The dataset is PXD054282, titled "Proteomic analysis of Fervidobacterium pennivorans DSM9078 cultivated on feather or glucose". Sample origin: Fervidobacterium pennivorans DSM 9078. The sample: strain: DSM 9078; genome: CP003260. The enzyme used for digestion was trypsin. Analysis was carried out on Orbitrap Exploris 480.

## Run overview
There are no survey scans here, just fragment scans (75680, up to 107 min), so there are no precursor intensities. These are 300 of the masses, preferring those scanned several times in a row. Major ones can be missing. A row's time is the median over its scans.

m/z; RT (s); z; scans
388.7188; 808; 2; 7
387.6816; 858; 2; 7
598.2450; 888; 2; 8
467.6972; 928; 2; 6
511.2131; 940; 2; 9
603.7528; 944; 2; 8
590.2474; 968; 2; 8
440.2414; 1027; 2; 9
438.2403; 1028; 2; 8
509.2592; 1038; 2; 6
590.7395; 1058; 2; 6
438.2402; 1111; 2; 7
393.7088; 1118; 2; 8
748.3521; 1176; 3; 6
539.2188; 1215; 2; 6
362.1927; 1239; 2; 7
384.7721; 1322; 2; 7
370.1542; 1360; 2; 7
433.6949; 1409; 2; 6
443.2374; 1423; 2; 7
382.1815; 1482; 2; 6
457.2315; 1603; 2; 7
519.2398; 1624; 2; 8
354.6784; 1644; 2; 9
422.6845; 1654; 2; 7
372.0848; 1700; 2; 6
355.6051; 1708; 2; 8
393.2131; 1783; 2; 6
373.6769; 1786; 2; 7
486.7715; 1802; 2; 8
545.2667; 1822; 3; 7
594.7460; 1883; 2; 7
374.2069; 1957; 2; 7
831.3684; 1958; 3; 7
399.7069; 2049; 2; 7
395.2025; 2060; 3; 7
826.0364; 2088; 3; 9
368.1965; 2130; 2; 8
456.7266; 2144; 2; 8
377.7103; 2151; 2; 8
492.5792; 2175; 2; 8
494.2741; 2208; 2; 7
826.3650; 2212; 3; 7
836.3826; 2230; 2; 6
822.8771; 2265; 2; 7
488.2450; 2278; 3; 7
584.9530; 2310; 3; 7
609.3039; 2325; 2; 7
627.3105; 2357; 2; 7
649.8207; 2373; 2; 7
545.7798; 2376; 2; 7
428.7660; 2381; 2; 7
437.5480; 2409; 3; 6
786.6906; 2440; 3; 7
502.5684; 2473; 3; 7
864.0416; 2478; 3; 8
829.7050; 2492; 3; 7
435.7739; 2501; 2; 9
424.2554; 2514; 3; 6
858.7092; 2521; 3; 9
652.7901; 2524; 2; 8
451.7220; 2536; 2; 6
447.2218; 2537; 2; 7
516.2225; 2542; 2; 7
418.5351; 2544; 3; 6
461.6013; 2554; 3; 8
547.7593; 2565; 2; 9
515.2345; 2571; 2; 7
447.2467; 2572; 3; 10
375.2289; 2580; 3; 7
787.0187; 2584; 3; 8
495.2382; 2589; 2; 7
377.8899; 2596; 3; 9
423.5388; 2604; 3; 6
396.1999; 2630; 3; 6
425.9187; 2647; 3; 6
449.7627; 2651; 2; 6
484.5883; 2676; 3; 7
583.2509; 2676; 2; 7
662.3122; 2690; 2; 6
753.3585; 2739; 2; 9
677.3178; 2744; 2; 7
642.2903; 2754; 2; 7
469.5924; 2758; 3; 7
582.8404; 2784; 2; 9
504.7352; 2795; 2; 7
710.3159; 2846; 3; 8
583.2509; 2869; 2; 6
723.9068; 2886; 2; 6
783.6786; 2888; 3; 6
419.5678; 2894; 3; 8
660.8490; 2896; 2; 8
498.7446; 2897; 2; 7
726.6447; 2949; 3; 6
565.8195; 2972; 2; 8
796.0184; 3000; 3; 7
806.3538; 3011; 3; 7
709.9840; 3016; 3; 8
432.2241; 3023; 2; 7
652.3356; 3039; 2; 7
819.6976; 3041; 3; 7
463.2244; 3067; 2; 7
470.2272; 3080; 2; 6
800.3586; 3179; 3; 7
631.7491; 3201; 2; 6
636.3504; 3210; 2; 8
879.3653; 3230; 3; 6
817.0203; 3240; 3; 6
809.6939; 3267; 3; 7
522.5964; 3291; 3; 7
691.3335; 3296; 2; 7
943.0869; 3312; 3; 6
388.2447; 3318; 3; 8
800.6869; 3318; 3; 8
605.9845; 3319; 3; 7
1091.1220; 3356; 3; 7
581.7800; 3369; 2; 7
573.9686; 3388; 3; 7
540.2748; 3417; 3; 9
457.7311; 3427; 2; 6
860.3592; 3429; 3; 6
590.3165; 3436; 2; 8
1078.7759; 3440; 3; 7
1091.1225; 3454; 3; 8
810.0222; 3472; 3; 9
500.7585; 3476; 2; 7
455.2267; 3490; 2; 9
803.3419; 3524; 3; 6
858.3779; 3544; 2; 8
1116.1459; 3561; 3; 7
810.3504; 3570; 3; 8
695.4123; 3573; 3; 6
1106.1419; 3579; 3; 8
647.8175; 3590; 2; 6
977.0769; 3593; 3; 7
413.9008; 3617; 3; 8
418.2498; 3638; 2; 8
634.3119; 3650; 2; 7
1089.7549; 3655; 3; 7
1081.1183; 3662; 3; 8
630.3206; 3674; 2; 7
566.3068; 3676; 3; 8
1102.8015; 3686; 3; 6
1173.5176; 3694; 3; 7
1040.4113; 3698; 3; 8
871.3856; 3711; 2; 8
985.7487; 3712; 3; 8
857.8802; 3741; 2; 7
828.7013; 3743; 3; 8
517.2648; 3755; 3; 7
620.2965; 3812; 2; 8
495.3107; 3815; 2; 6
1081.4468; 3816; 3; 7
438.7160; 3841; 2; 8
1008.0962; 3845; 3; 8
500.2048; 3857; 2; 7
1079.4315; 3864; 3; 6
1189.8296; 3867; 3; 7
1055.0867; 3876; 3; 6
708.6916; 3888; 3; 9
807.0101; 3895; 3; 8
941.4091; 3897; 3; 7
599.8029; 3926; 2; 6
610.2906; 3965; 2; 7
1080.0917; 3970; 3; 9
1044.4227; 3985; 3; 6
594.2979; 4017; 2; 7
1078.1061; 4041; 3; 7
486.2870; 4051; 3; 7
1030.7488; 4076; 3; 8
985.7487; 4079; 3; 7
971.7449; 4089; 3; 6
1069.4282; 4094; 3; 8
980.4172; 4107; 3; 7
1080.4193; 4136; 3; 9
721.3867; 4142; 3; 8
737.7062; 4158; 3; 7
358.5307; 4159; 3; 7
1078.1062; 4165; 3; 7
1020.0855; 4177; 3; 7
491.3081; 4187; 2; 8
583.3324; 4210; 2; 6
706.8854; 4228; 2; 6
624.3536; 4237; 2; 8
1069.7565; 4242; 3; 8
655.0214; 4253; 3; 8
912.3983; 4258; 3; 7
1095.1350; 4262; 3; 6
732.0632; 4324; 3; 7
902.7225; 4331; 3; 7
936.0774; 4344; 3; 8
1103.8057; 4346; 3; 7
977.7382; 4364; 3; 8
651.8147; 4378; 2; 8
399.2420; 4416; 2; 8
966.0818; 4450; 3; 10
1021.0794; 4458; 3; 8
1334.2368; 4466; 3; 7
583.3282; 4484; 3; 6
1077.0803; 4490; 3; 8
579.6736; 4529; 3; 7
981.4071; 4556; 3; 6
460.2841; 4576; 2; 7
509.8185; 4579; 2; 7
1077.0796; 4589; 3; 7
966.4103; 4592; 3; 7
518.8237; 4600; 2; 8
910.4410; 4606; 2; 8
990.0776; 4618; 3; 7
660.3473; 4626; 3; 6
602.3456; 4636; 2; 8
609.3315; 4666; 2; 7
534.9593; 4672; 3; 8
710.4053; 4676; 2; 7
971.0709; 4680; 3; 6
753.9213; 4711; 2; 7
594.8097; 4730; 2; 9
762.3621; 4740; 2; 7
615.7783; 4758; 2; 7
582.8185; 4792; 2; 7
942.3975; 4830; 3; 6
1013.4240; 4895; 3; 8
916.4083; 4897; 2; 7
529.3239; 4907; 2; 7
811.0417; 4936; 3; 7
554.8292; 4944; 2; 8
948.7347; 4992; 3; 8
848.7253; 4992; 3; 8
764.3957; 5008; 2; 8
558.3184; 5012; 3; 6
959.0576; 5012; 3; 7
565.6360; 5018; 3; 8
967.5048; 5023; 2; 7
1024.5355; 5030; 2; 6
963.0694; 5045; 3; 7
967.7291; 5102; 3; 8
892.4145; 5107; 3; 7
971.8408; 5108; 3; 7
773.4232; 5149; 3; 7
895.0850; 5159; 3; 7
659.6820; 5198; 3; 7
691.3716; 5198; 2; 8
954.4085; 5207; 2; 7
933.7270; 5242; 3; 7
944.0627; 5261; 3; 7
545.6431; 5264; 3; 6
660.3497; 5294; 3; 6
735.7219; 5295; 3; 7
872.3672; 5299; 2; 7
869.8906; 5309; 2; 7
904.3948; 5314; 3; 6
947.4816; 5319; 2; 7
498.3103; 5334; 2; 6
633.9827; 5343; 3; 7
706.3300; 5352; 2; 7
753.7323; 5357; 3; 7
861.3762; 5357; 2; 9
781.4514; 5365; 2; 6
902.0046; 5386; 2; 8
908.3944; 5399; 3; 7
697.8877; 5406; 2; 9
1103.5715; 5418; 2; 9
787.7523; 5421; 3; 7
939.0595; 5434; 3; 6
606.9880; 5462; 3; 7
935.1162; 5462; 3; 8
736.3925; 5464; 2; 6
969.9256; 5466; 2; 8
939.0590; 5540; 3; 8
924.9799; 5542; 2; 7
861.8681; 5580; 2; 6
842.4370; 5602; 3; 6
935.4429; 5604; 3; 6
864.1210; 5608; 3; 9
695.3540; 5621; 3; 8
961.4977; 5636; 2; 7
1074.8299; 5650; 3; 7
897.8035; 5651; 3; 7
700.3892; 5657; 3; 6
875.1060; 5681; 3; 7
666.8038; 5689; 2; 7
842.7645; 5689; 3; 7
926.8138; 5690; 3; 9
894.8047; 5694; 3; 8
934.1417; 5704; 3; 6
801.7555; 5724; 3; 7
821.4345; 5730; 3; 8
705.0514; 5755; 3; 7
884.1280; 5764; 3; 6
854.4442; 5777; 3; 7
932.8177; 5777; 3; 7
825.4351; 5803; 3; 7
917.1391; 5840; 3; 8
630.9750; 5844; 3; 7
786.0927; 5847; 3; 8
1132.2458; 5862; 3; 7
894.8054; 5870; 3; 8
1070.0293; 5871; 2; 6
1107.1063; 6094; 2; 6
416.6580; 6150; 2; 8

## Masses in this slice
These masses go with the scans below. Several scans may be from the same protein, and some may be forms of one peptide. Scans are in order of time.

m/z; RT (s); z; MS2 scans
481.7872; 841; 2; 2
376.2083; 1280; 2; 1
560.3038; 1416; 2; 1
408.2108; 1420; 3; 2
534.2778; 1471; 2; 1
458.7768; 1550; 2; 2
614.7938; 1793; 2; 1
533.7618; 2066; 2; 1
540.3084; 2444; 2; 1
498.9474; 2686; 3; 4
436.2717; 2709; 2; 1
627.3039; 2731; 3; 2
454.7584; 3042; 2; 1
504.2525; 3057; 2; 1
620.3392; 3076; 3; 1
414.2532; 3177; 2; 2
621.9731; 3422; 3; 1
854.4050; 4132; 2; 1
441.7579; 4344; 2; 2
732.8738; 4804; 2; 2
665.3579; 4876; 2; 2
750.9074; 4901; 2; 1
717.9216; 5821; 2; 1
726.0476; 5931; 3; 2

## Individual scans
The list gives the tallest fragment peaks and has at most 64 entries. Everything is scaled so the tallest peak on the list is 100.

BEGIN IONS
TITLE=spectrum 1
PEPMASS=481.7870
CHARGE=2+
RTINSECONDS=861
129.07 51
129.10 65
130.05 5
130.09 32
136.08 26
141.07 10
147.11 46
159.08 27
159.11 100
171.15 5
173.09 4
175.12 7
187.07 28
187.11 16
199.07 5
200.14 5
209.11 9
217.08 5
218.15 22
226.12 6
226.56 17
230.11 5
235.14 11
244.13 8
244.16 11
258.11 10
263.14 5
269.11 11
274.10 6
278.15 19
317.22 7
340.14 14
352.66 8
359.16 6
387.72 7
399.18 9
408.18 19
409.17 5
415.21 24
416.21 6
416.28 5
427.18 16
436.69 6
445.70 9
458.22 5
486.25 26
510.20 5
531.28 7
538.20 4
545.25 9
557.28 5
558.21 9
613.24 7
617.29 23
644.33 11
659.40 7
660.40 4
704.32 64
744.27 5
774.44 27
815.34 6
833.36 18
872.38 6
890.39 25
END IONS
Candidates:
#1 DAYKKLPK	0.80
Assigned peaks:
| m/z | ion |
|---|---|
| 147.11 | y1 |
| 244.16 | y2 |
| 187.07 | b2 |
| 129.10 | y1-H2O |
| 130.09 | y1-NH3 |
| 159.08 | a2 |
| 136.08 | imm Y |
Likely also present: SVDKDVVAK (2+), giving b2 187.11, y2 218.15, y3 317.22, y4 416.28, b5 545.25, b6 644.33, y7 774.44

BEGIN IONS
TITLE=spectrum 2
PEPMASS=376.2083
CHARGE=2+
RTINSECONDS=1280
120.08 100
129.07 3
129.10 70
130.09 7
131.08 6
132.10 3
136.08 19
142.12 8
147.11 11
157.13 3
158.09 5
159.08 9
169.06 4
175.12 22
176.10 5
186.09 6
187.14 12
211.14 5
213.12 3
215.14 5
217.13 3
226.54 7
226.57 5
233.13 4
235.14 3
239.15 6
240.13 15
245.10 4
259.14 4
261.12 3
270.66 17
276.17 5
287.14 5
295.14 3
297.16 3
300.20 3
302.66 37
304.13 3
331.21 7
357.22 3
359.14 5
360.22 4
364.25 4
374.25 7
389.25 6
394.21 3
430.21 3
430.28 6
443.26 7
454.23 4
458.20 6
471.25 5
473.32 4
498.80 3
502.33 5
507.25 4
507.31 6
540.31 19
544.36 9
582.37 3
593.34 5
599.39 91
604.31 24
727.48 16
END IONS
Candidates:
#1 GTYVVGR	0.55
Assigned peaks:
| m/z | ion |
|---|---|
| 175.12 | y1 |
| 331.21 | y3 |
| 430.28 | y4 |
| 593.34 | y5 |
| 159.08 | b2 |
| 158.09 | y1-NH3 |
| 304.13 | b3-H2O |
| 131.08 | a2 |
| 136.08 | imm Y |

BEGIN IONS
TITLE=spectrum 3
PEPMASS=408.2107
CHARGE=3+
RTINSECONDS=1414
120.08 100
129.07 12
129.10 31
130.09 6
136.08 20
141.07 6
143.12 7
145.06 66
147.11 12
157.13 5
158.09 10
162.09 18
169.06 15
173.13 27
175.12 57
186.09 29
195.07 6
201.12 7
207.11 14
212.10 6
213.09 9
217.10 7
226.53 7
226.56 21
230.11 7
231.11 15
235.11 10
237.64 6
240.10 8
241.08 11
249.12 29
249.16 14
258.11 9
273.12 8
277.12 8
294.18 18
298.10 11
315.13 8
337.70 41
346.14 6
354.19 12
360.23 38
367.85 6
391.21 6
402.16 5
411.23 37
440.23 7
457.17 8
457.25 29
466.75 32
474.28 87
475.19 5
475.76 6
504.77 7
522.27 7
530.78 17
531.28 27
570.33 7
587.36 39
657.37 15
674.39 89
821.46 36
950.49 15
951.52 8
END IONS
Candidates:
#1 SGQEFSLNGKR	0.99
Assigned peaks:
| m/z | ion |
|---|---|
| 175.12 | y1 |
| 360.23 | y3 |
| 474.28 | y4 |
| 237.64 | y4^2 |
| 587.36 | y5 |
| 294.18 | y5^2 |
| 674.39 | y6 |
| 337.70 | y6^2 |
| 821.46 | y7 |
| 411.23 | y7^2 |
| 475.76 | y8^2 |
| 145.06 | b2 |
| 273.12 | b3 |
| 402.16 | b4 |
| 158.09 | y1-NH3 |
| 457.25 | y4-NH3 |
| 570.33 | y5-NH3 |
| 657.37 | y6-NH3 |
| 466.75 | y8-H2O^2 |
| 530.78 | y9-H2O^2 |
| 531.28 | y9-NH3^2 |
| 173.13 | internal SL-CO |
| 186.09 | internal GQ |
| 201.12 | internal SL |
| 207.11 | internal FS-CO |
| 217.10 | internal FS-H2O |
| 230.11 | internal QE-CO |
| 235.11 | internal FS |
| 240.10 | internal QE-H2O |
| 249.12 | internal EF-CO |
| 258.11 | internal QE |
| 277.12 | internal EF |
| 315.13 | internal GQE |
| 120.08 | imm F |

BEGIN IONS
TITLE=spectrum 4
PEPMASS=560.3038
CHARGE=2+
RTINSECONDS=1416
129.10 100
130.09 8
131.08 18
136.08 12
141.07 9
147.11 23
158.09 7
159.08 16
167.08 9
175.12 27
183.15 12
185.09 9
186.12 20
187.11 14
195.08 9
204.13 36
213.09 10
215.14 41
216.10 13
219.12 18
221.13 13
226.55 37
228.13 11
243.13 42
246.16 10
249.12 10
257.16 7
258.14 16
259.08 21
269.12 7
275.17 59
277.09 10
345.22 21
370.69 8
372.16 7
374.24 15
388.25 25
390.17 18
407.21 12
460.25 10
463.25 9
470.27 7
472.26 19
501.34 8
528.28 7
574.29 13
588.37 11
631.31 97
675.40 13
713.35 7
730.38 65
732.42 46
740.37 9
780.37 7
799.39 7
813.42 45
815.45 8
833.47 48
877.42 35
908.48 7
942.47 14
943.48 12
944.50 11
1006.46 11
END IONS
Candidates:
#1 ASQTGSSIIAGK	0.99
Assigned peaks:
| m/z | ion |
|---|---|
| 147.11 | y1 |
| 204.13 | y2 |
| 275.17 | y3 |
| 388.25 | y4 |
| 501.34 | y5 |
| 588.37 | y6 |
| 675.40 | y7 |
| 732.42 | y8 |
| 833.47 | y9 |
| 159.08 | b2 |
| 129.10 | y1-H2O |
| 130.09 | y1-NH3 |
| 186.12 | y2-H2O |
| 187.11 | y2-NH3 |
| 257.16 | y3-H2O |
| 258.14 | y3-NH3 |
| 815.45 | y9-H2O |
| 944.50 | y10-NH3 |
| 472.26 | y10-H2O^2 |
| 141.07 | b2-H2O |
| 269.12 | b3-H2O |
| 131.08 | a2 |
Likely also present: IEM(+15.99)VGNDVAR (2+), giving y1 175.12, b2 243.13, y2 246.16, y3 345.22, b3 390.17, y4 460.25, y5 574.29, y6 631.31, y7 730.38, y8 877.42, y9 1006.46

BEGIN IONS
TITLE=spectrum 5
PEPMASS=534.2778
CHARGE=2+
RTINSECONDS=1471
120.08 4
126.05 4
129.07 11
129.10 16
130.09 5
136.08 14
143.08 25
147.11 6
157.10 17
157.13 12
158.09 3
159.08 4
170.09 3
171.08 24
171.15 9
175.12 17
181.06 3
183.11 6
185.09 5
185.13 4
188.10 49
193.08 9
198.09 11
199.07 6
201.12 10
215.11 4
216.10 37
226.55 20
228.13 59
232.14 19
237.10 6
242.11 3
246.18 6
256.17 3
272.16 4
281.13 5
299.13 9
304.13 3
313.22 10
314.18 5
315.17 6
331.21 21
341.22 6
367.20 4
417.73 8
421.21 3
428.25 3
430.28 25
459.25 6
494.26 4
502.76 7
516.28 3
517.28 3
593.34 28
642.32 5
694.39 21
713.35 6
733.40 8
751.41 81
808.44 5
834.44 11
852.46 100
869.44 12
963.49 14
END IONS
Candidates:
#1 NTTGTYVVGR	0.99
Assigned peaks:
| m/z | ion |
|---|---|
| 175.12 | y1 |
| 232.14 | y2 |
| 331.21 | y3 |
| 430.28 | y4 |
| 593.34 | y5 |
| 694.39 | y6 |
| 751.41 | y7 |
| 852.46 | y8 |
| 216.10 | b2 |
| 158.09 | y1-NH3 |
| 215.11 | y2-NH3 |
| 314.18 | y3-NH3 |
| 733.40 | y7-H2O |
| 367.20 | y7-H2O^2 |
| 834.44 | y8-H2O |
| 417.73 | y8-H2O^2 |
| 198.09 | b2-H2O |
| 199.07 | b2-NH3 |
| 299.13 | b3-H2O |
| 188.10 | a2 |
| 129.10 | internal VG-CO |
| 157.10 | internal VG |
| 159.08 | internal TG |
| 256.17 | internal VVG |
| 136.08 | imm Y |

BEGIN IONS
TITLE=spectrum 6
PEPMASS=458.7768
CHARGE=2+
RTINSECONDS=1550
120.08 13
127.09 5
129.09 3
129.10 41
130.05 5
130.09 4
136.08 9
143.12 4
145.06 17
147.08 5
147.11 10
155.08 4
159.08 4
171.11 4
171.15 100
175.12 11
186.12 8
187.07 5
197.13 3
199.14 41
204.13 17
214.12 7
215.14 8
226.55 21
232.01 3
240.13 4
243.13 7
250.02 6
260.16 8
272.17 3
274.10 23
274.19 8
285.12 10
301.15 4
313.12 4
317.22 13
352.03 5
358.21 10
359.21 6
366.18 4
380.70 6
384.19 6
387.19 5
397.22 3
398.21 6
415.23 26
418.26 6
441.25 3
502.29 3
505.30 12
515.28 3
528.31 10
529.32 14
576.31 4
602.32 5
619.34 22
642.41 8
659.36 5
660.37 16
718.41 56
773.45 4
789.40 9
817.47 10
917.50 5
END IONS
Candidates:
#1 VVVNSTLGK	0.99
Assigned peaks:
| m/z | ion |
|---|---|
| 147.11 | y1 |
| 204.13 | y2 |
| 317.22 | y3 |
| 418.26 | y4 |
| 505.30 | y5 |
| 619.34 | y6 |
| 718.41 | y7 |
| 817.47 | y8 |
| 199.14 | b2 |
| 129.10 | y1-H2O |
| 130.09 | y1-NH3 |
| 186.12 | y2-H2O |
| 602.32 | y6-NH3 |
| 171.15 | a2 |
| 143.12 | internal LG-CO |
| 171.11 | internal LG |
| 197.13 | internal TL-H2O |
| 214.12 | internal VN |
| 215.14 | internal TL |

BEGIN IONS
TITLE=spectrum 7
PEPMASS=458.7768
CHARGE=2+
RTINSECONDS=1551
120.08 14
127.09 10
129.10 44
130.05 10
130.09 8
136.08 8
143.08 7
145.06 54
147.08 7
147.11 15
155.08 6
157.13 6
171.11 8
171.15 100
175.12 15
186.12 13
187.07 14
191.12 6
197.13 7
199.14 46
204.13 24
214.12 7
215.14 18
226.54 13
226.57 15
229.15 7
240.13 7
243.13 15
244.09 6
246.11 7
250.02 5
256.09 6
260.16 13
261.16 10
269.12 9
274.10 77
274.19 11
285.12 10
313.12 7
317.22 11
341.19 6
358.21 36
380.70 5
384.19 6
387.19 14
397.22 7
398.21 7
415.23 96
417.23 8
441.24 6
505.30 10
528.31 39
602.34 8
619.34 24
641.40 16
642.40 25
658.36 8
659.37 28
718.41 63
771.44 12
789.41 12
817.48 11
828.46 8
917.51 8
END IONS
Same precursor as scan 6 and at about the same time. Recurring here: that scan's b2, y1, y2, y3, y5, y6, y7 and y8.
Candidates:
#1 VVVNSTLGK	0.99
Assigned peaks:
| m/z | ion |
|---|---|
| 147.11 | y1 |
| 204.13 | y2 |
| 317.22 | y3 |
| 505.30 | y5 |
| 619.34 | y6 |
| 718.41 | y7 |
| 817.48 | y8 |
| 199.14 | b2 |
| 129.10 | y1-H2O |
| 130.09 | y1-NH3 |
| 186.12 | y2-H2O |
| 171.15 | a2 |

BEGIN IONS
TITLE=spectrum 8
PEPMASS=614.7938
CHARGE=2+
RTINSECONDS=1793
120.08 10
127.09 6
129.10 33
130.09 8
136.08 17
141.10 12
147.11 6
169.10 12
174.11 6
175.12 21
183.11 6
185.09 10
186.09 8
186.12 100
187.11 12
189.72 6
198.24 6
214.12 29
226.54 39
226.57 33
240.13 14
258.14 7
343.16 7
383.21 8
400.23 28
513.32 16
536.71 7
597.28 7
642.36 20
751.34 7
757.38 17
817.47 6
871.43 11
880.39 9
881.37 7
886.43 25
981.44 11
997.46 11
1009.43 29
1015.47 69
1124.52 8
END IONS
Candidates:
#1 NVEEDELPQR	0.99
Assigned peaks:
| m/z | ion |
|---|---|
| 175.12 | y1 |
| 400.23 | y3 |
| 513.32 | y4 |
| 642.36 | y5 |
| 757.38 | y6 |
| 886.43 | y7 |
| 1015.47 | y8 |
| 214.12 | b2 |
| 343.16 | b3 |
| 383.21 | y3-NH3 |
| 997.46 | y8-H2O |
| 186.12 | a2 |

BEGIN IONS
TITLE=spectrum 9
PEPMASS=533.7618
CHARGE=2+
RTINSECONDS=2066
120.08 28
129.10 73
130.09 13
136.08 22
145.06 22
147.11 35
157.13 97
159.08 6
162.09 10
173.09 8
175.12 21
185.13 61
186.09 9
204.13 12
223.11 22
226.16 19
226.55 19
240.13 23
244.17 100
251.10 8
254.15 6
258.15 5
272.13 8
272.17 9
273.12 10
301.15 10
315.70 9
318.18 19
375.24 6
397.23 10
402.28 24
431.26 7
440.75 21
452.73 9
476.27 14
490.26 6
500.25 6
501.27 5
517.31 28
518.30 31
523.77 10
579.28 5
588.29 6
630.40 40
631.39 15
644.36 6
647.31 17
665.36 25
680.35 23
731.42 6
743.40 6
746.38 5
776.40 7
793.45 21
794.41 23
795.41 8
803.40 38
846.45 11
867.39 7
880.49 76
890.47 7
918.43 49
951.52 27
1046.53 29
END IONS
Compared with scan 3, this peptide measures about 156.10 Da lighter. Shared peaks include scan 3's b2 and b3. Shifted by that mass: scan 3's y3 to 204.13 (y2 here), y4 to 318.18 (y3 here), y5 to 431.26 (y4 here), y6 to 518.30 (y5 here), y7 to 665.36 (y6 here).
Candidates:
#1 SGQEFSLNGK	0.99
Assigned peaks:
| m/z | ion |
|---|---|
| 147.11 | y1 |
| 204.13 | y2 |
| 318.18 | y3 |
| 431.26 | y4 |
| 518.30 | y5 |
| 665.36 | y6 |
| 794.41 | y7 |
| 145.06 | b2 |
| 273.12 | b3 |
| 129.10 | y1-H2O |
| 130.09 | y1-NH3 |
| 301.15 | y3-NH3 |
| 501.27 | y5-NH3 |
| 776.40 | y7-H2O |
| 452.73 | y8-H2O^2 |
| 120.08 | imm F |

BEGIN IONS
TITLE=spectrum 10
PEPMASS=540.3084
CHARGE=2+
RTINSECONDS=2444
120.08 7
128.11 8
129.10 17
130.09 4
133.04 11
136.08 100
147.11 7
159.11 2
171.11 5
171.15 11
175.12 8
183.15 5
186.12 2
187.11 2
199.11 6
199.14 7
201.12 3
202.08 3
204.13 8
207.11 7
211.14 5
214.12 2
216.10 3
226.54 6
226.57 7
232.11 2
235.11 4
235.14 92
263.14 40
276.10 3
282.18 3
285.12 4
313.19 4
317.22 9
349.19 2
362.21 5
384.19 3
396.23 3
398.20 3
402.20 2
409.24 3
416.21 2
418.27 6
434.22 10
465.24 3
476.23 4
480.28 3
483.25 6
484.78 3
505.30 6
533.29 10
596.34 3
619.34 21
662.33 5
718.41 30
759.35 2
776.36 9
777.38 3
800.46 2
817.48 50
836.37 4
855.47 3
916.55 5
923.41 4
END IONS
Against scan 6, this peptide measures about 163.06 Da heavier. Shared peaks include scan 6's y1, y2, y3, y4, y5, y6, y7 and y8. Moved by the same mass: that scan's b2 to 362.21 (b3 here).
Candidates:
#1 YVVVNSTLGK	0.99
Assigned peaks:
| m/z | ion |
|---|---|
| 147.11 | y1 |
| 204.13 | y2 |
| 317.22 | y3 |
| 418.27 | y4 |
| 505.30 | y5 |
| 619.34 | y6 |
| 718.41 | y7 |
| 817.48 | y8 |
| 409.24 | y8^2 |
| 916.55 | y9 |
| 263.14 | b2 |
| 362.21 | b3 |
| 129.10 | y1-H2O |
| 130.09 | y1-NH3 |
| 186.12 | y2-H2O |
| 187.11 | y2-NH3 |
| 235.14 | a2 |
| 171.11 | internal LG |
| 171.15 | internal VV-CO |
| 199.14 | internal VV |
| 202.08 | internal NS |
| 214.12 | internal VN |
| 313.19 | internal VVN |
| 402.20 | internal VNST |
| 416.21 | internal NSTL |
| 136.08 | imm Y |

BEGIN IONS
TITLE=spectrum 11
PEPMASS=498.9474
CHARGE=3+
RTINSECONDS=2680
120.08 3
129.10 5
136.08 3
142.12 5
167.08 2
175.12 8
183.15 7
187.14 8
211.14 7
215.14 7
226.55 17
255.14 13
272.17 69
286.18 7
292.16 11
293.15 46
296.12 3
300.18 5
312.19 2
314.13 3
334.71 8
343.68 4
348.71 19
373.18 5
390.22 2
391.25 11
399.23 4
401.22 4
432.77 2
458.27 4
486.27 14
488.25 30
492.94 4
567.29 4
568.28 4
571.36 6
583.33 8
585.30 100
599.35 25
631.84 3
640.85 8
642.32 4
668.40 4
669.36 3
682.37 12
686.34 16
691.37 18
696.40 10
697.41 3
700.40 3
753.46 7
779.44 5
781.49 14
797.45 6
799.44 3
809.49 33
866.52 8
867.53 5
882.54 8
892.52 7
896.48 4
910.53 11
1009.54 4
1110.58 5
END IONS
Candidates:
#1 ITDRIPLTPSEPR	0.99
Assigned peaks:
| m/z | ion |
|---|---|
| 175.12 | y1 |
| 272.17 | y2 |
| 401.22 | y3 |
| 488.25 | y4 |
| 585.30 | y5 |
| 293.15 | y5^2 |
| 686.34 | y6 |
| 343.68 | y6^2 |
| 799.44 | y7 |
| 896.48 | y8 |
| 583.33 | y10^2 |
| 640.85 | y11^2 |
| 691.37 | y12^2 |
| 215.14 | b2 |
| 486.27 | b4 |
| 599.35 | b5 |
| 300.18 | b5^2 |
| 696.40 | b6 |
| 348.71 | b6^2 |
| 809.49 | b7 |
| 910.53 | b8 |
| 255.14 | y2-NH3 |
| 567.29 | y5-H2O |
| 568.28 | y5-NH3 |
| 631.84 | y11-H2O^2 |
| 682.37 | y12-H2O^2 |
| 892.52 | b8-H2O |
| 187.14 | a2 |
| 458.27 | a4 |
| 571.36 | a5 |
| 668.40 | a6 |
| 781.49 | a7 |
| 882.54 | a8 |
| 492.94 | precursor-H2O^3 |
| 183.15 | internal IP-CO |
| 211.14 | internal IP |
| 296.12 | internal PSE-H2O |
| 312.19 | internal PLT |
| 314.13 | internal PSE |
| 373.18 | internal TDR |

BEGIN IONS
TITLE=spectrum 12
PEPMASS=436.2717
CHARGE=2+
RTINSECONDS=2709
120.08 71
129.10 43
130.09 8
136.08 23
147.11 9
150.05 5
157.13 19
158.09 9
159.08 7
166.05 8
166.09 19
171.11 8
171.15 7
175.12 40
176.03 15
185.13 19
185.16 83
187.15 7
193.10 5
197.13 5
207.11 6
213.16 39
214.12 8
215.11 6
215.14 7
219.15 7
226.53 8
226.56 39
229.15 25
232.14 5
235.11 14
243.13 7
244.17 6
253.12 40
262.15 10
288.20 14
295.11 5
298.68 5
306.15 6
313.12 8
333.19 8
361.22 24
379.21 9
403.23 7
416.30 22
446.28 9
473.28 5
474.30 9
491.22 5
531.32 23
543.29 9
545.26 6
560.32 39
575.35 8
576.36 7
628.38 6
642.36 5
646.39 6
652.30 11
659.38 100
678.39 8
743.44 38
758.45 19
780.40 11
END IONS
Candidates:
#1 LVVLNTGR	0.98
Assigned peaks:
| m/z | ion |
|---|---|
| 175.12 | y1 |
| 232.14 | y2 |
| 333.19 | y3 |
| 560.32 | y5 |
| 659.38 | y6 |
| 758.45 | y7 |
| 213.16 | b2 |
| 158.09 | y1-NH3 |
| 215.11 | y2-NH3 |
| 543.29 | y5-NH3 |
| 642.36 | y6-NH3 |
| 185.16 | a2 |

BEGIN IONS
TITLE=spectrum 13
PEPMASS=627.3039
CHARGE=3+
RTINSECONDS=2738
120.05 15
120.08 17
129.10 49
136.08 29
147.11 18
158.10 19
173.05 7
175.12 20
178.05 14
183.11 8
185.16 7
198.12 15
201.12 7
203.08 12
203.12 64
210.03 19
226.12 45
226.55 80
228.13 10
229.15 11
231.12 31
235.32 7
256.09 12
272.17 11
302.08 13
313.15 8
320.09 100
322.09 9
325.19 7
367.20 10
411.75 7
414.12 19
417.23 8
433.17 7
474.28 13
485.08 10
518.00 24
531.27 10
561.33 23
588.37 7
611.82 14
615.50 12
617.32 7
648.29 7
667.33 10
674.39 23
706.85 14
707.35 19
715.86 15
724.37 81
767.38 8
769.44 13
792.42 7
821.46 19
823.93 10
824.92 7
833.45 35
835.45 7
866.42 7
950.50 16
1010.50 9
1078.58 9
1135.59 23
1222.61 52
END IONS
Relative to scan 3, this peptide measures about 657.28 Da heavier. Recurring here: that scan's y1, y4, y6 and y7.
Candidates:
#1 DGM(+15.99)IPQSGQEFSLNGKR	0.99
Assigned peaks:
| m/z | ion |
|---|---|
| 175.12 | y1 |
| 474.28 | y4 |
| 674.39 | y6 |
| 821.46 | y7 |
| 950.50 | y8 |
| 1135.59 | y10 |
| 1222.61 | y11 |
| 611.82 | y11^2 |
| 724.37 | y13^2 |
| 173.05 | b2 |
| 320.09 | b3 |
| 433.17 | b4 |
| 531.27 | y9-NH3^2 |
| 667.33 | y12-NH3^2 |
| 715.86 | y13-NH3^2 |
| 256.09 | b3-CH4SO |
| 302.08 | b3-H2O |
| 313.15 | internal PQS |
| 120.08 | imm F |

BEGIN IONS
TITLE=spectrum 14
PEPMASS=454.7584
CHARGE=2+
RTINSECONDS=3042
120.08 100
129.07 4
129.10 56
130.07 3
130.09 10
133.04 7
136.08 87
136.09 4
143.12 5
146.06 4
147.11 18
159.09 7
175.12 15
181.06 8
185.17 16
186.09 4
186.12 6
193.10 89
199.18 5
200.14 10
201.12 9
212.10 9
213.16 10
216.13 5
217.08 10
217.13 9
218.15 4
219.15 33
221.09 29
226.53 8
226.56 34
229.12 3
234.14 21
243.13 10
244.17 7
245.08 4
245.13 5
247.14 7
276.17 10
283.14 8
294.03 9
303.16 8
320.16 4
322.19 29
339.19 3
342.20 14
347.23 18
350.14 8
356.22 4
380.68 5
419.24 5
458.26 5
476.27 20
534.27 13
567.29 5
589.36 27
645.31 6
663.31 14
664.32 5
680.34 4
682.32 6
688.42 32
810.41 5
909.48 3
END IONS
Candidates:
#1 GYVIELSK	0.99
Assigned peaks:
| m/z | ion |
|---|---|
| 147.11 | y1 |
| 234.14 | y2 |
| 347.23 | y3 |
| 476.27 | y4 |
| 589.36 | y5 |
| 688.42 | y6 |
| 221.09 | b2 |
| 320.16 | b3 |
| 129.10 | y1-H2O |
| 130.09 | y1-NH3 |
| 216.13 | y2-H2O |
| 458.26 | y4-H2O |
| 193.10 | a2 |
| 342.20 | internal VIE |
| 356.22 | internal IEL |
| 136.08 | imm Y |

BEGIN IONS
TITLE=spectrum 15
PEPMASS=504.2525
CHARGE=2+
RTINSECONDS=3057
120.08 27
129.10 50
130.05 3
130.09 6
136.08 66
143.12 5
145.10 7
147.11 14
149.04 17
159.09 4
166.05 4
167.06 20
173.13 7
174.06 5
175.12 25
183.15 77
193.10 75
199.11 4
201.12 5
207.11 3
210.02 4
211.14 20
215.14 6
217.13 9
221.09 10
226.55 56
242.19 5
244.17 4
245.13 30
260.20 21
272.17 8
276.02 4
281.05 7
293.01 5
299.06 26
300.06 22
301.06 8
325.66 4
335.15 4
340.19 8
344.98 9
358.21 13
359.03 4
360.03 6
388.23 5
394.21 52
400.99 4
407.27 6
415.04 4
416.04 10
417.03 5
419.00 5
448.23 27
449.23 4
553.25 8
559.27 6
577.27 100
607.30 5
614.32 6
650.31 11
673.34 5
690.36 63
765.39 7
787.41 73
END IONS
Candidates:
#1 GYPIELC(+57.02)R	0.99
Assigned peaks:
| m/z | ion |
|---|---|
| 175.12 | y1 |
| 335.15 | y2 |
| 448.23 | y3 |
| 577.27 | y4 |
| 690.36 | y5 |
| 787.41 | y6 |
| 394.21 | y6^2 |
| 221.09 | b2 |
| 559.27 | y4-H2O |
| 673.34 | y5-NH3 |
| 193.10 | a2 |
| 183.15 | internal PI-CO |
| 211.14 | internal PI |
| 340.19 | internal PIE |
| 136.08 | imm Y |

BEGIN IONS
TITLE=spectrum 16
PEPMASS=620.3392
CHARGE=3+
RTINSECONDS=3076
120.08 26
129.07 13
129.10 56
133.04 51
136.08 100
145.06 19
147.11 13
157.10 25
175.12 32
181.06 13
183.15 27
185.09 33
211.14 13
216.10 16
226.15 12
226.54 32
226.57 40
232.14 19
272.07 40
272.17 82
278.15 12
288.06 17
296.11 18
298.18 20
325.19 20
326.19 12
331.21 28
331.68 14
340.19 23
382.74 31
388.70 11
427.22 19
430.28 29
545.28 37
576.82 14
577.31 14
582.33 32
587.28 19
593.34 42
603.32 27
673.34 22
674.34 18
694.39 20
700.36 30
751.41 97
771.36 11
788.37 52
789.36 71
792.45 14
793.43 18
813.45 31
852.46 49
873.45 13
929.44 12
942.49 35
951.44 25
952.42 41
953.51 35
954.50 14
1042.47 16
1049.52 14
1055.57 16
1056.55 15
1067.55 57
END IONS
Compared with scan 5, this peptide measures about 791.45 Da heavier. The peaks in common include scan 5's y1, y2, y3, y4, y5, y6, y7 and y8.
Candidates:
#1 LPKENPLNTTGTYVVGR	0.99
Assigned peaks:
| m/z | ion |
|---|---|
| 175.12 | y1 |
| 232.14 | y2 |
| 331.21 | y3 |
| 430.28 | y4 |
| 593.34 | y5 |
| 694.39 | y6 |
| 751.41 | y7 |
| 852.46 | y8 |
| 953.51 | y9 |
| 1067.55 | y10 |
| 873.45 | y16^2 |
| 211.14 | b2 |
| 582.33 | b5 |
| 340.19 | b6^2 |
| 792.45 | b7 |
| 1049.52 | y10-H2O |
| 331.68 | b6-NH3^2 |
| 183.15 | a2 |
| 325.19 | internal NPL |
| 136.08 | imm Y |

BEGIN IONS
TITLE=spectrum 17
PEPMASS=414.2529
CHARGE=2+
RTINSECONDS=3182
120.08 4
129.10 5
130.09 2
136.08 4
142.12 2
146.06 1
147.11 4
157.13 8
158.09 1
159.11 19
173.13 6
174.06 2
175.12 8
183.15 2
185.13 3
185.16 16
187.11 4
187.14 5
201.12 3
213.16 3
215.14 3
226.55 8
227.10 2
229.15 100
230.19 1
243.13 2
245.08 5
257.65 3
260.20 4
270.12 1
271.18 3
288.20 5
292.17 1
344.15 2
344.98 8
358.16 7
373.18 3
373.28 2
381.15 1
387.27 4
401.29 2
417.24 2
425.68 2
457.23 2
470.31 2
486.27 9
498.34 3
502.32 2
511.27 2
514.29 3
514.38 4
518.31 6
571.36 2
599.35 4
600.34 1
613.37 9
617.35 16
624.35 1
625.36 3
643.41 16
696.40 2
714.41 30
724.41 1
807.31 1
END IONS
Against scan 11, this peptide measures about 667.33 Da lighter. The peaks in common include scan 11's b2, b4, b5 and b6. Moved by the same mass: scan 11's y8 to 229.15 (y2 here).
Candidates:
#1 ITDRIPL	0.98
Assigned peaks:
| m/z | ion |
|---|---|
| 229.15 | y2 |
| 498.34 | y4 |
| 613.37 | y5 |
| 714.41 | y6 |
| 215.14 | b2 |
| 486.27 | b4 |
| 599.35 | b5 |
| 696.40 | b6 |
| 187.14 | a2 |
| 571.36 | a5 |
| 373.18 | internal TDR |

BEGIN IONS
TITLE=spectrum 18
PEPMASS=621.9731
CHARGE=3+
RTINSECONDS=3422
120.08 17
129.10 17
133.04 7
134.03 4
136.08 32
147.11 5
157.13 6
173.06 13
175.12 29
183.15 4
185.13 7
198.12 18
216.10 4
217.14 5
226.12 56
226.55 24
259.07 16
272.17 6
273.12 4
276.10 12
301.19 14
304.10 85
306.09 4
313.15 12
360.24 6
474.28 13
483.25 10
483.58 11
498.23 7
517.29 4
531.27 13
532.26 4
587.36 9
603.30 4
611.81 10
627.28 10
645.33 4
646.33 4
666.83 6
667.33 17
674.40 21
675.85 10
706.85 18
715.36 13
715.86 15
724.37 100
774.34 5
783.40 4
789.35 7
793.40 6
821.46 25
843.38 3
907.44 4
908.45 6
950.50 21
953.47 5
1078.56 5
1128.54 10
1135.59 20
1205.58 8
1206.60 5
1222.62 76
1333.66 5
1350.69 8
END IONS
Relative to scan 13, this peptide measures about 15.99 Da lighter. Recurring here: scan 13's y4, y6, y7, y8, y10, y11, y11^2 and y13^2. Moved by the same mass: that scan's b3 to 304.10.
Candidates:
#1 DGMIPQSGQEFSLNGKR	0.99
Assigned peaks:
| m/z | ion |
|---|---|
| 175.12 | y1 |
| 360.24 | y3 |
| 474.28 | y4 |
| 587.36 | y5 |
| 674.40 | y6 |
| 821.46 | y7 |
| 950.50 | y8 |
| 1078.56 | y9 |
| 1135.59 | y10 |
| 1222.62 | y11 |
| 611.81 | y11^2 |
| 1350.69 | y12 |
| 675.85 | y12^2 |
| 724.37 | y13^2 |
| 173.06 | b2 |
| 304.10 | b3 |
| 531.27 | y9-NH3^2 |
| 603.30 | y11-NH3^2 |
| 1333.66 | y12-NH3 |
| 666.83 | y12-H2O^2 |
| 667.33 | y12-NH3^2 |
| 715.36 | y13-H2O^2 |
| 715.86 | y13-NH3^2 |
| 276.10 | a3 |
| 198.12 | internal PQ-CO |
| 216.10 | internal QS |
| 226.12 | internal PQ |
| 273.12 | internal QSG |
| 313.15 | internal PQS |
| 498.23 | internal PQSGQ |
| 627.28 | internal PQSGQE |
| 120.08 | imm F |

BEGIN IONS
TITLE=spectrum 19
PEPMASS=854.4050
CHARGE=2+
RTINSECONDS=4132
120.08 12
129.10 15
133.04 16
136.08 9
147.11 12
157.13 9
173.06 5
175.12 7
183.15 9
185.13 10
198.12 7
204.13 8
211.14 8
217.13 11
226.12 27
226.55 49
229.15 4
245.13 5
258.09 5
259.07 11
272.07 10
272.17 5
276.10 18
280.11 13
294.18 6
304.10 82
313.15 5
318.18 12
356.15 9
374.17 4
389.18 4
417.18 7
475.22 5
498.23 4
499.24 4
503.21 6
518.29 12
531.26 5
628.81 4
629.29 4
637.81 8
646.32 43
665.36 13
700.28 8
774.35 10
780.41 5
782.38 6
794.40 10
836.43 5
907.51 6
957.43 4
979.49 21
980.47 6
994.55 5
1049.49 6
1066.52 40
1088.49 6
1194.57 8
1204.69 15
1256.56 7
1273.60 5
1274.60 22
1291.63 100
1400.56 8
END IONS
Compared with scan 18, this peptide measures about 156.10 Da lighter. Shared peaks include that scan's b2 and b3. Shifted by that mass: scan 18's y3 to 204.13 (y2 here), y4 to 318.18 (y3 here), y6 to 518.29 (y5 here), y7 to 665.36 (y6 here), y8 to 794.40 (y7 here).
Candidates:
#1 DGMIPQSGQEFSLNGK	0.99
Assigned peaks:
| m/z | ion |
|---|---|
| 147.11 | y1 |
| 204.13 | y2 |
| 318.18 | y3 |
| 518.29 | y5 |
| 665.36 | y6 |
| 794.40 | y7 |
| 979.49 | y9 |
| 1066.52 | y10 |
| 1194.57 | y11 |
| 1291.63 | y12 |
| 646.32 | y12^2 |
| 173.06 | b2 |
| 304.10 | b3 |
| 417.18 | b4 |
| 129.10 | y1-H2O |
| 1049.49 | y10-NH3 |
| 1273.60 | y12-H2O |
| 1274.60 | y12-NH3 |
| 637.81 | y12-NH3^2 |
| 276.10 | a3 |
| 389.18 | a4 |
| 183.15 | internal IP-CO |
| 198.12 | internal PQ-CO |
| 211.14 | internal IP |
| 226.12 | internal PQ |
| 313.15 | internal PQS |
| 498.23 | internal PQSGQ |
| 120.08 | imm F |

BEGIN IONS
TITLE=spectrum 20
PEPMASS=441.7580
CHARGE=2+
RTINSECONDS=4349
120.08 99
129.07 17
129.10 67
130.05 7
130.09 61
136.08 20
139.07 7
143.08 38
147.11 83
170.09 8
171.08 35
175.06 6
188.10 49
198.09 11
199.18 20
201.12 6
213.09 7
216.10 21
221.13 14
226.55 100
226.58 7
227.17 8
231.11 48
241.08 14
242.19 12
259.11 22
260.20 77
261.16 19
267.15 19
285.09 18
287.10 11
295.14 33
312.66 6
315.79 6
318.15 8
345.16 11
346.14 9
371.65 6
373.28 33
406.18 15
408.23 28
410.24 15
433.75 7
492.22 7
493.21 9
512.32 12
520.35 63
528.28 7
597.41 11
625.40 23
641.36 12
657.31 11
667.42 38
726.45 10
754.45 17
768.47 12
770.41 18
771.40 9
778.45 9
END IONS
Candidates:
#1 NTFFILK	0.99
Assigned peaks:
| m/z | ion |
|---|---|
| 147.11 | y1 |
| 260.20 | y2 |
| 373.28 | y3 |
| 520.35 | y4 |
| 667.42 | y5 |
| 768.47 | y6 |
| 216.10 | b2 |
| 129.10 | y1-H2O |
| 130.09 | y1-NH3 |
| 242.19 | y2-H2O |
| 198.09 | b2-H2O |
| 345.16 | b3-H2O |
| 346.14 | b3-NH3 |
| 492.22 | b4-H2O |
| 493.21 | b4-NH3 |
| 188.10 | a2 |
| 199.18 | internal IL-CO |
| 227.17 | internal IL |
| 261.16 | internal FI |
| 267.15 | internal FF-CO |
| 295.14 | internal FF |
| 408.23 | internal FFI |
| 120.08 | imm F |

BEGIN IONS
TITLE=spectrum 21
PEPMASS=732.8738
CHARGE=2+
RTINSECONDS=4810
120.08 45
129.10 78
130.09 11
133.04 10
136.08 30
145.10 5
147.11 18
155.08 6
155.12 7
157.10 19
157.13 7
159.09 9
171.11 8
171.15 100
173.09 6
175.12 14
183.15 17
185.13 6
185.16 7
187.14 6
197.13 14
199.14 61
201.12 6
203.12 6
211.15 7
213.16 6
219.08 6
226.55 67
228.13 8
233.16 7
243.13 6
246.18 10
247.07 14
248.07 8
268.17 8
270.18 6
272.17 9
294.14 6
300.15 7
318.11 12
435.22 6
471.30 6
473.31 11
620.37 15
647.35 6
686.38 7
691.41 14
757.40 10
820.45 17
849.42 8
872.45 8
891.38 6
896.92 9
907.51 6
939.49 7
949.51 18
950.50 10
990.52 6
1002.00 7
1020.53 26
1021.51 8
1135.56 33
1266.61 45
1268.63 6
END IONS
Candidates:
#1 VVMDAEEAFNIVK	0.99
Assigned peaks:
| m/z | ion |
|---|---|
| 147.11 | y1 |
| 246.18 | y2 |
| 473.31 | y4 |
| 620.37 | y5 |
| 691.41 | y6 |
| 820.45 | y7 |
| 949.51 | y8 |
| 1020.53 | y9 |
| 1135.56 | y10 |
| 1266.61 | y11 |
| 199.14 | b2 |
| 129.10 | y1-H2O |
| 130.09 | y1-NH3 |
| 171.15 | a2 |
| 185.16 | internal IV-CO |
| 213.16 | internal IV |
| 219.08 | internal MD-CO |
| 228.13 | internal NI |
| 247.07 | internal MD |
| 318.11 | internal MDA |
| 120.08 | imm F |

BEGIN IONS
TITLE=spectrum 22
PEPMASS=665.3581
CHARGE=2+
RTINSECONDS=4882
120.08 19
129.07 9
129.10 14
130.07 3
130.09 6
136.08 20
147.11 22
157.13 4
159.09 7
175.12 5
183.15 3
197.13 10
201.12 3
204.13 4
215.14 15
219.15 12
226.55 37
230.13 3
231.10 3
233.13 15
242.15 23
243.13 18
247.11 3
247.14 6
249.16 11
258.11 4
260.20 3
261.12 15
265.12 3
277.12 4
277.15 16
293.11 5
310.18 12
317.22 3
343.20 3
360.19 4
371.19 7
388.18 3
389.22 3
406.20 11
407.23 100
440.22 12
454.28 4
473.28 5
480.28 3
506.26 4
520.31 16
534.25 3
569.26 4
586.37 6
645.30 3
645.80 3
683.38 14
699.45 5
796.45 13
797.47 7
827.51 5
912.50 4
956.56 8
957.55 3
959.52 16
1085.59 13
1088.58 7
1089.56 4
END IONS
Candidates:
#1 GALEYIYIPYK	0.99
Assigned peaks:
| m/z | ion |
|---|---|
| 147.11 | y1 |
| 310.18 | y2 |
| 407.23 | y3 |
| 520.31 | y4 |
| 683.38 | y5 |
| 796.45 | y6 |
| 959.52 | y7 |
| 129.07 | b2 |
| 242.15 | b3 |
| 371.19 | b4 |
| 534.25 | b5 |
| 129.10 | y1-H2O |
| 130.09 | y1-NH3 |
| 389.22 | y3-H2O |
| 343.20 | a4 |
| 506.26 | a5 |
| 215.14 | internal LE-CO |
| 233.13 | internal PY-CO |
| 243.13 | internal LE |
| 249.16 | internal YI-CO |
| 261.12 | internal PY |
| 265.12 | internal EY-CO |
| 277.15 | internal YI |
| 293.11 | internal EY |
| 388.18 | internal LEY-H2O |
| 406.20 | internal LEY |
| 440.22 | internal YIY |
| 569.26 | internal EYIY |
| 136.08 | imm Y |

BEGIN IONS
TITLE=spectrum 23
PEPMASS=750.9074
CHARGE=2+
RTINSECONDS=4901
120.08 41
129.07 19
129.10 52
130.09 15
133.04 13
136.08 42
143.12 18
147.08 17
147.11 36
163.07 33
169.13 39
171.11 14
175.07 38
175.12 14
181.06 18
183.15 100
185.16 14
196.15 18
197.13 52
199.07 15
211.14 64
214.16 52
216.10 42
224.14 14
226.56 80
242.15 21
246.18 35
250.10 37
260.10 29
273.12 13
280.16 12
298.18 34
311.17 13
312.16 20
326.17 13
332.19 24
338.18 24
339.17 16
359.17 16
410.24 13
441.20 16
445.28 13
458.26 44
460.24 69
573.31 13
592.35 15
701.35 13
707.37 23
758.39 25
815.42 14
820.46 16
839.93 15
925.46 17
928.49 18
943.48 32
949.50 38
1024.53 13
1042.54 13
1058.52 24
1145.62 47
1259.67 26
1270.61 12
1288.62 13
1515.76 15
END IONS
Candidates:
#1 QINPVEIDFLGQK	0.99
Assigned peaks:
| m/z | ion |
|---|---|
| 147.11 | y1 |
| 332.19 | y3 |
| 445.28 | y4 |
| 592.35 | y5 |
| 707.37 | y6 |
| 820.46 | y7 |
| 949.50 | y8 |
| 1145.62 | y10 |
| 1259.67 | y11 |
| 242.15 | b2 |
| 129.10 | y1-H2O |
| 130.09 | y1-NH3 |
| 224.14 | b2-H2O |
| 338.18 | b3-H2O |
| 339.17 | b3-NH3 |
| 214.16 | a2 |
| 311.17 | internal NPV |
| 326.17 | internal PVE |
| 701.35 | internal PVEIDF |
| 120.08 | imm F |

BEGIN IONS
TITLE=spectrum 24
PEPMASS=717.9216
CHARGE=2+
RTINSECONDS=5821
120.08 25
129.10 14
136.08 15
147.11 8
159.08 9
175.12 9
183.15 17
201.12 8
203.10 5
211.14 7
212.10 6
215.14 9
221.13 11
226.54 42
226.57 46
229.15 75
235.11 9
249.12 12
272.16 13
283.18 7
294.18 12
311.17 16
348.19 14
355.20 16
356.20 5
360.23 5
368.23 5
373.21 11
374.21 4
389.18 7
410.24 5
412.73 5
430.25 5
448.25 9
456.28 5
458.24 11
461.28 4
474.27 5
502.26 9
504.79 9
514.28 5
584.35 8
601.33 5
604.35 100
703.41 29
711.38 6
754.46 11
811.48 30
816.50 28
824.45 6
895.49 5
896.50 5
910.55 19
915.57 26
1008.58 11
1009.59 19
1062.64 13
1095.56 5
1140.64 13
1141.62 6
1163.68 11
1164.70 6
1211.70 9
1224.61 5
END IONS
Candidates:
#1 TGITFVLVPGGVFK	0.99
Assigned peaks:
| m/z | ion |
|---|---|
| 147.11 | y1 |
| 294.18 | y2 |
| 604.35 | y6 |
| 703.41 | y7 |
| 816.50 | y8 |
| 915.57 | y9 |
| 1062.64 | y10 |
| 1163.68 | y11 |
| 159.08 | b2 |
| 272.16 | b3 |
| 373.21 | b4 |
| 129.10 | y1-H2O |
| 355.20 | b4-H2O |
| 502.26 | b5-H2O |
| 601.33 | b6-H2O |
| 212.10 | internal PGG |
| 311.17 | internal VPGG |
| 348.19 | internal TFV |
| 360.23 | internal FVL |
| 458.24 | internal PGGVF |
| 461.28 | internal ITFV |
| 120.08 | imm F |
Likely also present: LPSREQLLAMVVGGIQAPIR (3+), giving y1 175.12, b2 211.14, b6 711.38, y7 754.46, y8 811.48, y9 910.55, b9 1008.58, y12 1211.70

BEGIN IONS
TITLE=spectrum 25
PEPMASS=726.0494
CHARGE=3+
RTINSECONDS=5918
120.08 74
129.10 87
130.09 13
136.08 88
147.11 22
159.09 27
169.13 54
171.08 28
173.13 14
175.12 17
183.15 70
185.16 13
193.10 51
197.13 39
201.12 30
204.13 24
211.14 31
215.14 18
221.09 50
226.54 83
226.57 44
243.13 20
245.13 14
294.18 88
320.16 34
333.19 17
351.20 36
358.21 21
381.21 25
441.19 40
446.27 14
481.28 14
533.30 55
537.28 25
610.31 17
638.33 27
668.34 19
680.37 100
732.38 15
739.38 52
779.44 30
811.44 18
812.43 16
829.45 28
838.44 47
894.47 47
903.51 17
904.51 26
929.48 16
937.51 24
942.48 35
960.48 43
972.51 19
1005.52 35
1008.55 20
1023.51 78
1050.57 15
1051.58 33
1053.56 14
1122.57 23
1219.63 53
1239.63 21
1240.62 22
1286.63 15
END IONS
Compared with scan 14, this peptide measures about 1267.62 Da heavier. Shared peaks include that scan's b2, b3 and y1.
Candidates:
#1 GYVIELSKDYAVVTTWFGK	0.99
Assigned peaks:
| m/z | ion |
|---|---|
| 147.11 | y1 |
| 204.13 | y2 |
| 351.20 | y3 |
| 537.28 | y4 |
| 638.33 | y5 |
| 739.38 | y6 |
| 838.44 | y7 |
| 937.51 | y8 |
| 1008.55 | y9 |
| 1286.63 | y11 |
| 221.09 | b2 |
| 320.16 | b3 |
| 1005.52 | b9 |
| 1239.63 | b11 |
| 129.10 | y1-H2O |
| 130.09 | y1-NH3 |
| 333.19 | y3-H2O |
| 193.10 | a2 |
| 120.08 | imm F |
| 136.08 | imm Y |
| 159.09 | imm W |

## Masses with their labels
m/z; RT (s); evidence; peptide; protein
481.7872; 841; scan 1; DAYKKLPK (uncertain); PDZ domain-containing protein (H9UAI4), if the peptide is right
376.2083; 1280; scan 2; GTYVVGR (uncertain); PDZ domain-containing protein (H9UAI4), if the peptide is right
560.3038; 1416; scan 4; ASQTGSSIIAGK; PDZ domain-containing protein (H9UAI4)
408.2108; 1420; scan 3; SGQEFSLNGKR; PDZ domain-containing protein (H9UAI4)
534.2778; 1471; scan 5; NTTGTYVVGR; PDZ domain-containing protein (H9UAI4)
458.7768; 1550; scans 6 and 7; VVVNSTLGK; PDZ domain-containing protein (H9UAI4)
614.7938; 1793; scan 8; NVEEDELPQR; PDZ domain-containing protein (H9UAI4)
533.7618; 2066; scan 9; SGQEFSLNGK; PDZ domain-containing protein (H9UAI4)
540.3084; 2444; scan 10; YVVVNSTLGK; PDZ domain-containing protein (H9UAI4)
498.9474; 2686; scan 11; ITDRIPLTPSEPR; PDZ domain-containing protein (H9UAI4)
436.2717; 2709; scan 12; LVVLNTGR; a variant or close relative of PDZ domain-containing protein (H9UAI4)
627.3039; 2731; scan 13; DGM(+15.99)IPQSGQEFSLNGKR; PDZ domain-containing protein (H9UAI4)
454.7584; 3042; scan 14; GYVIELSK; PDZ domain-containing protein (H9UAI4)
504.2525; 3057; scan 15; GYPIELC(+57.02)R; PDZ domain-containing protein (H9UAI4)
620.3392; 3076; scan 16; LPKENPLNTTGTYVVGR; PDZ domain-containing protein (H9UAI4)
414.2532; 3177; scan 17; ITDRIPL; PDZ domain-containing protein (H9UAI4)
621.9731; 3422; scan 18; DGMIPQSGQEFSLNGKR; PDZ domain-containing protein (H9UAI4)
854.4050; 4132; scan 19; DGMIPQSGQEFSLNGK; PDZ domain-containing protein (H9UAI4)
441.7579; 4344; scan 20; NTFFILK; PDZ domain-containing protein (H9UAI4)
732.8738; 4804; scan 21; VVMDAEEAFNIVK; PDZ domain-containing protein (H9UAI4)
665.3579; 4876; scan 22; GALEYIYIPYK; PDZ domain-containing protein (H9UAI4)
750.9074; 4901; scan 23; QINPVEIDFLGQK; PDZ domain-containing protein (H9UAI4)
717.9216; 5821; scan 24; TGITFVLVPGGVFK; PDZ domain-containing protein (H9UAI4)
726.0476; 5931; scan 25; GYVIELSKDYAVVTTWFGK; PDZ domain-containing protein (H9UAI4)

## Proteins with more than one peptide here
- Scans 3, 4, 5, 6, 7, 8, 9, 10, 11, 12, 13, 14, 15, 16, 17, 18, 19, 20, 21, 22, 23, 24 and 25: 21 peptides of PDZ domain-containing protein (Ferpe_0387, H9UAI4) or of its close relatives. Scans 1 and 2 may belong here too.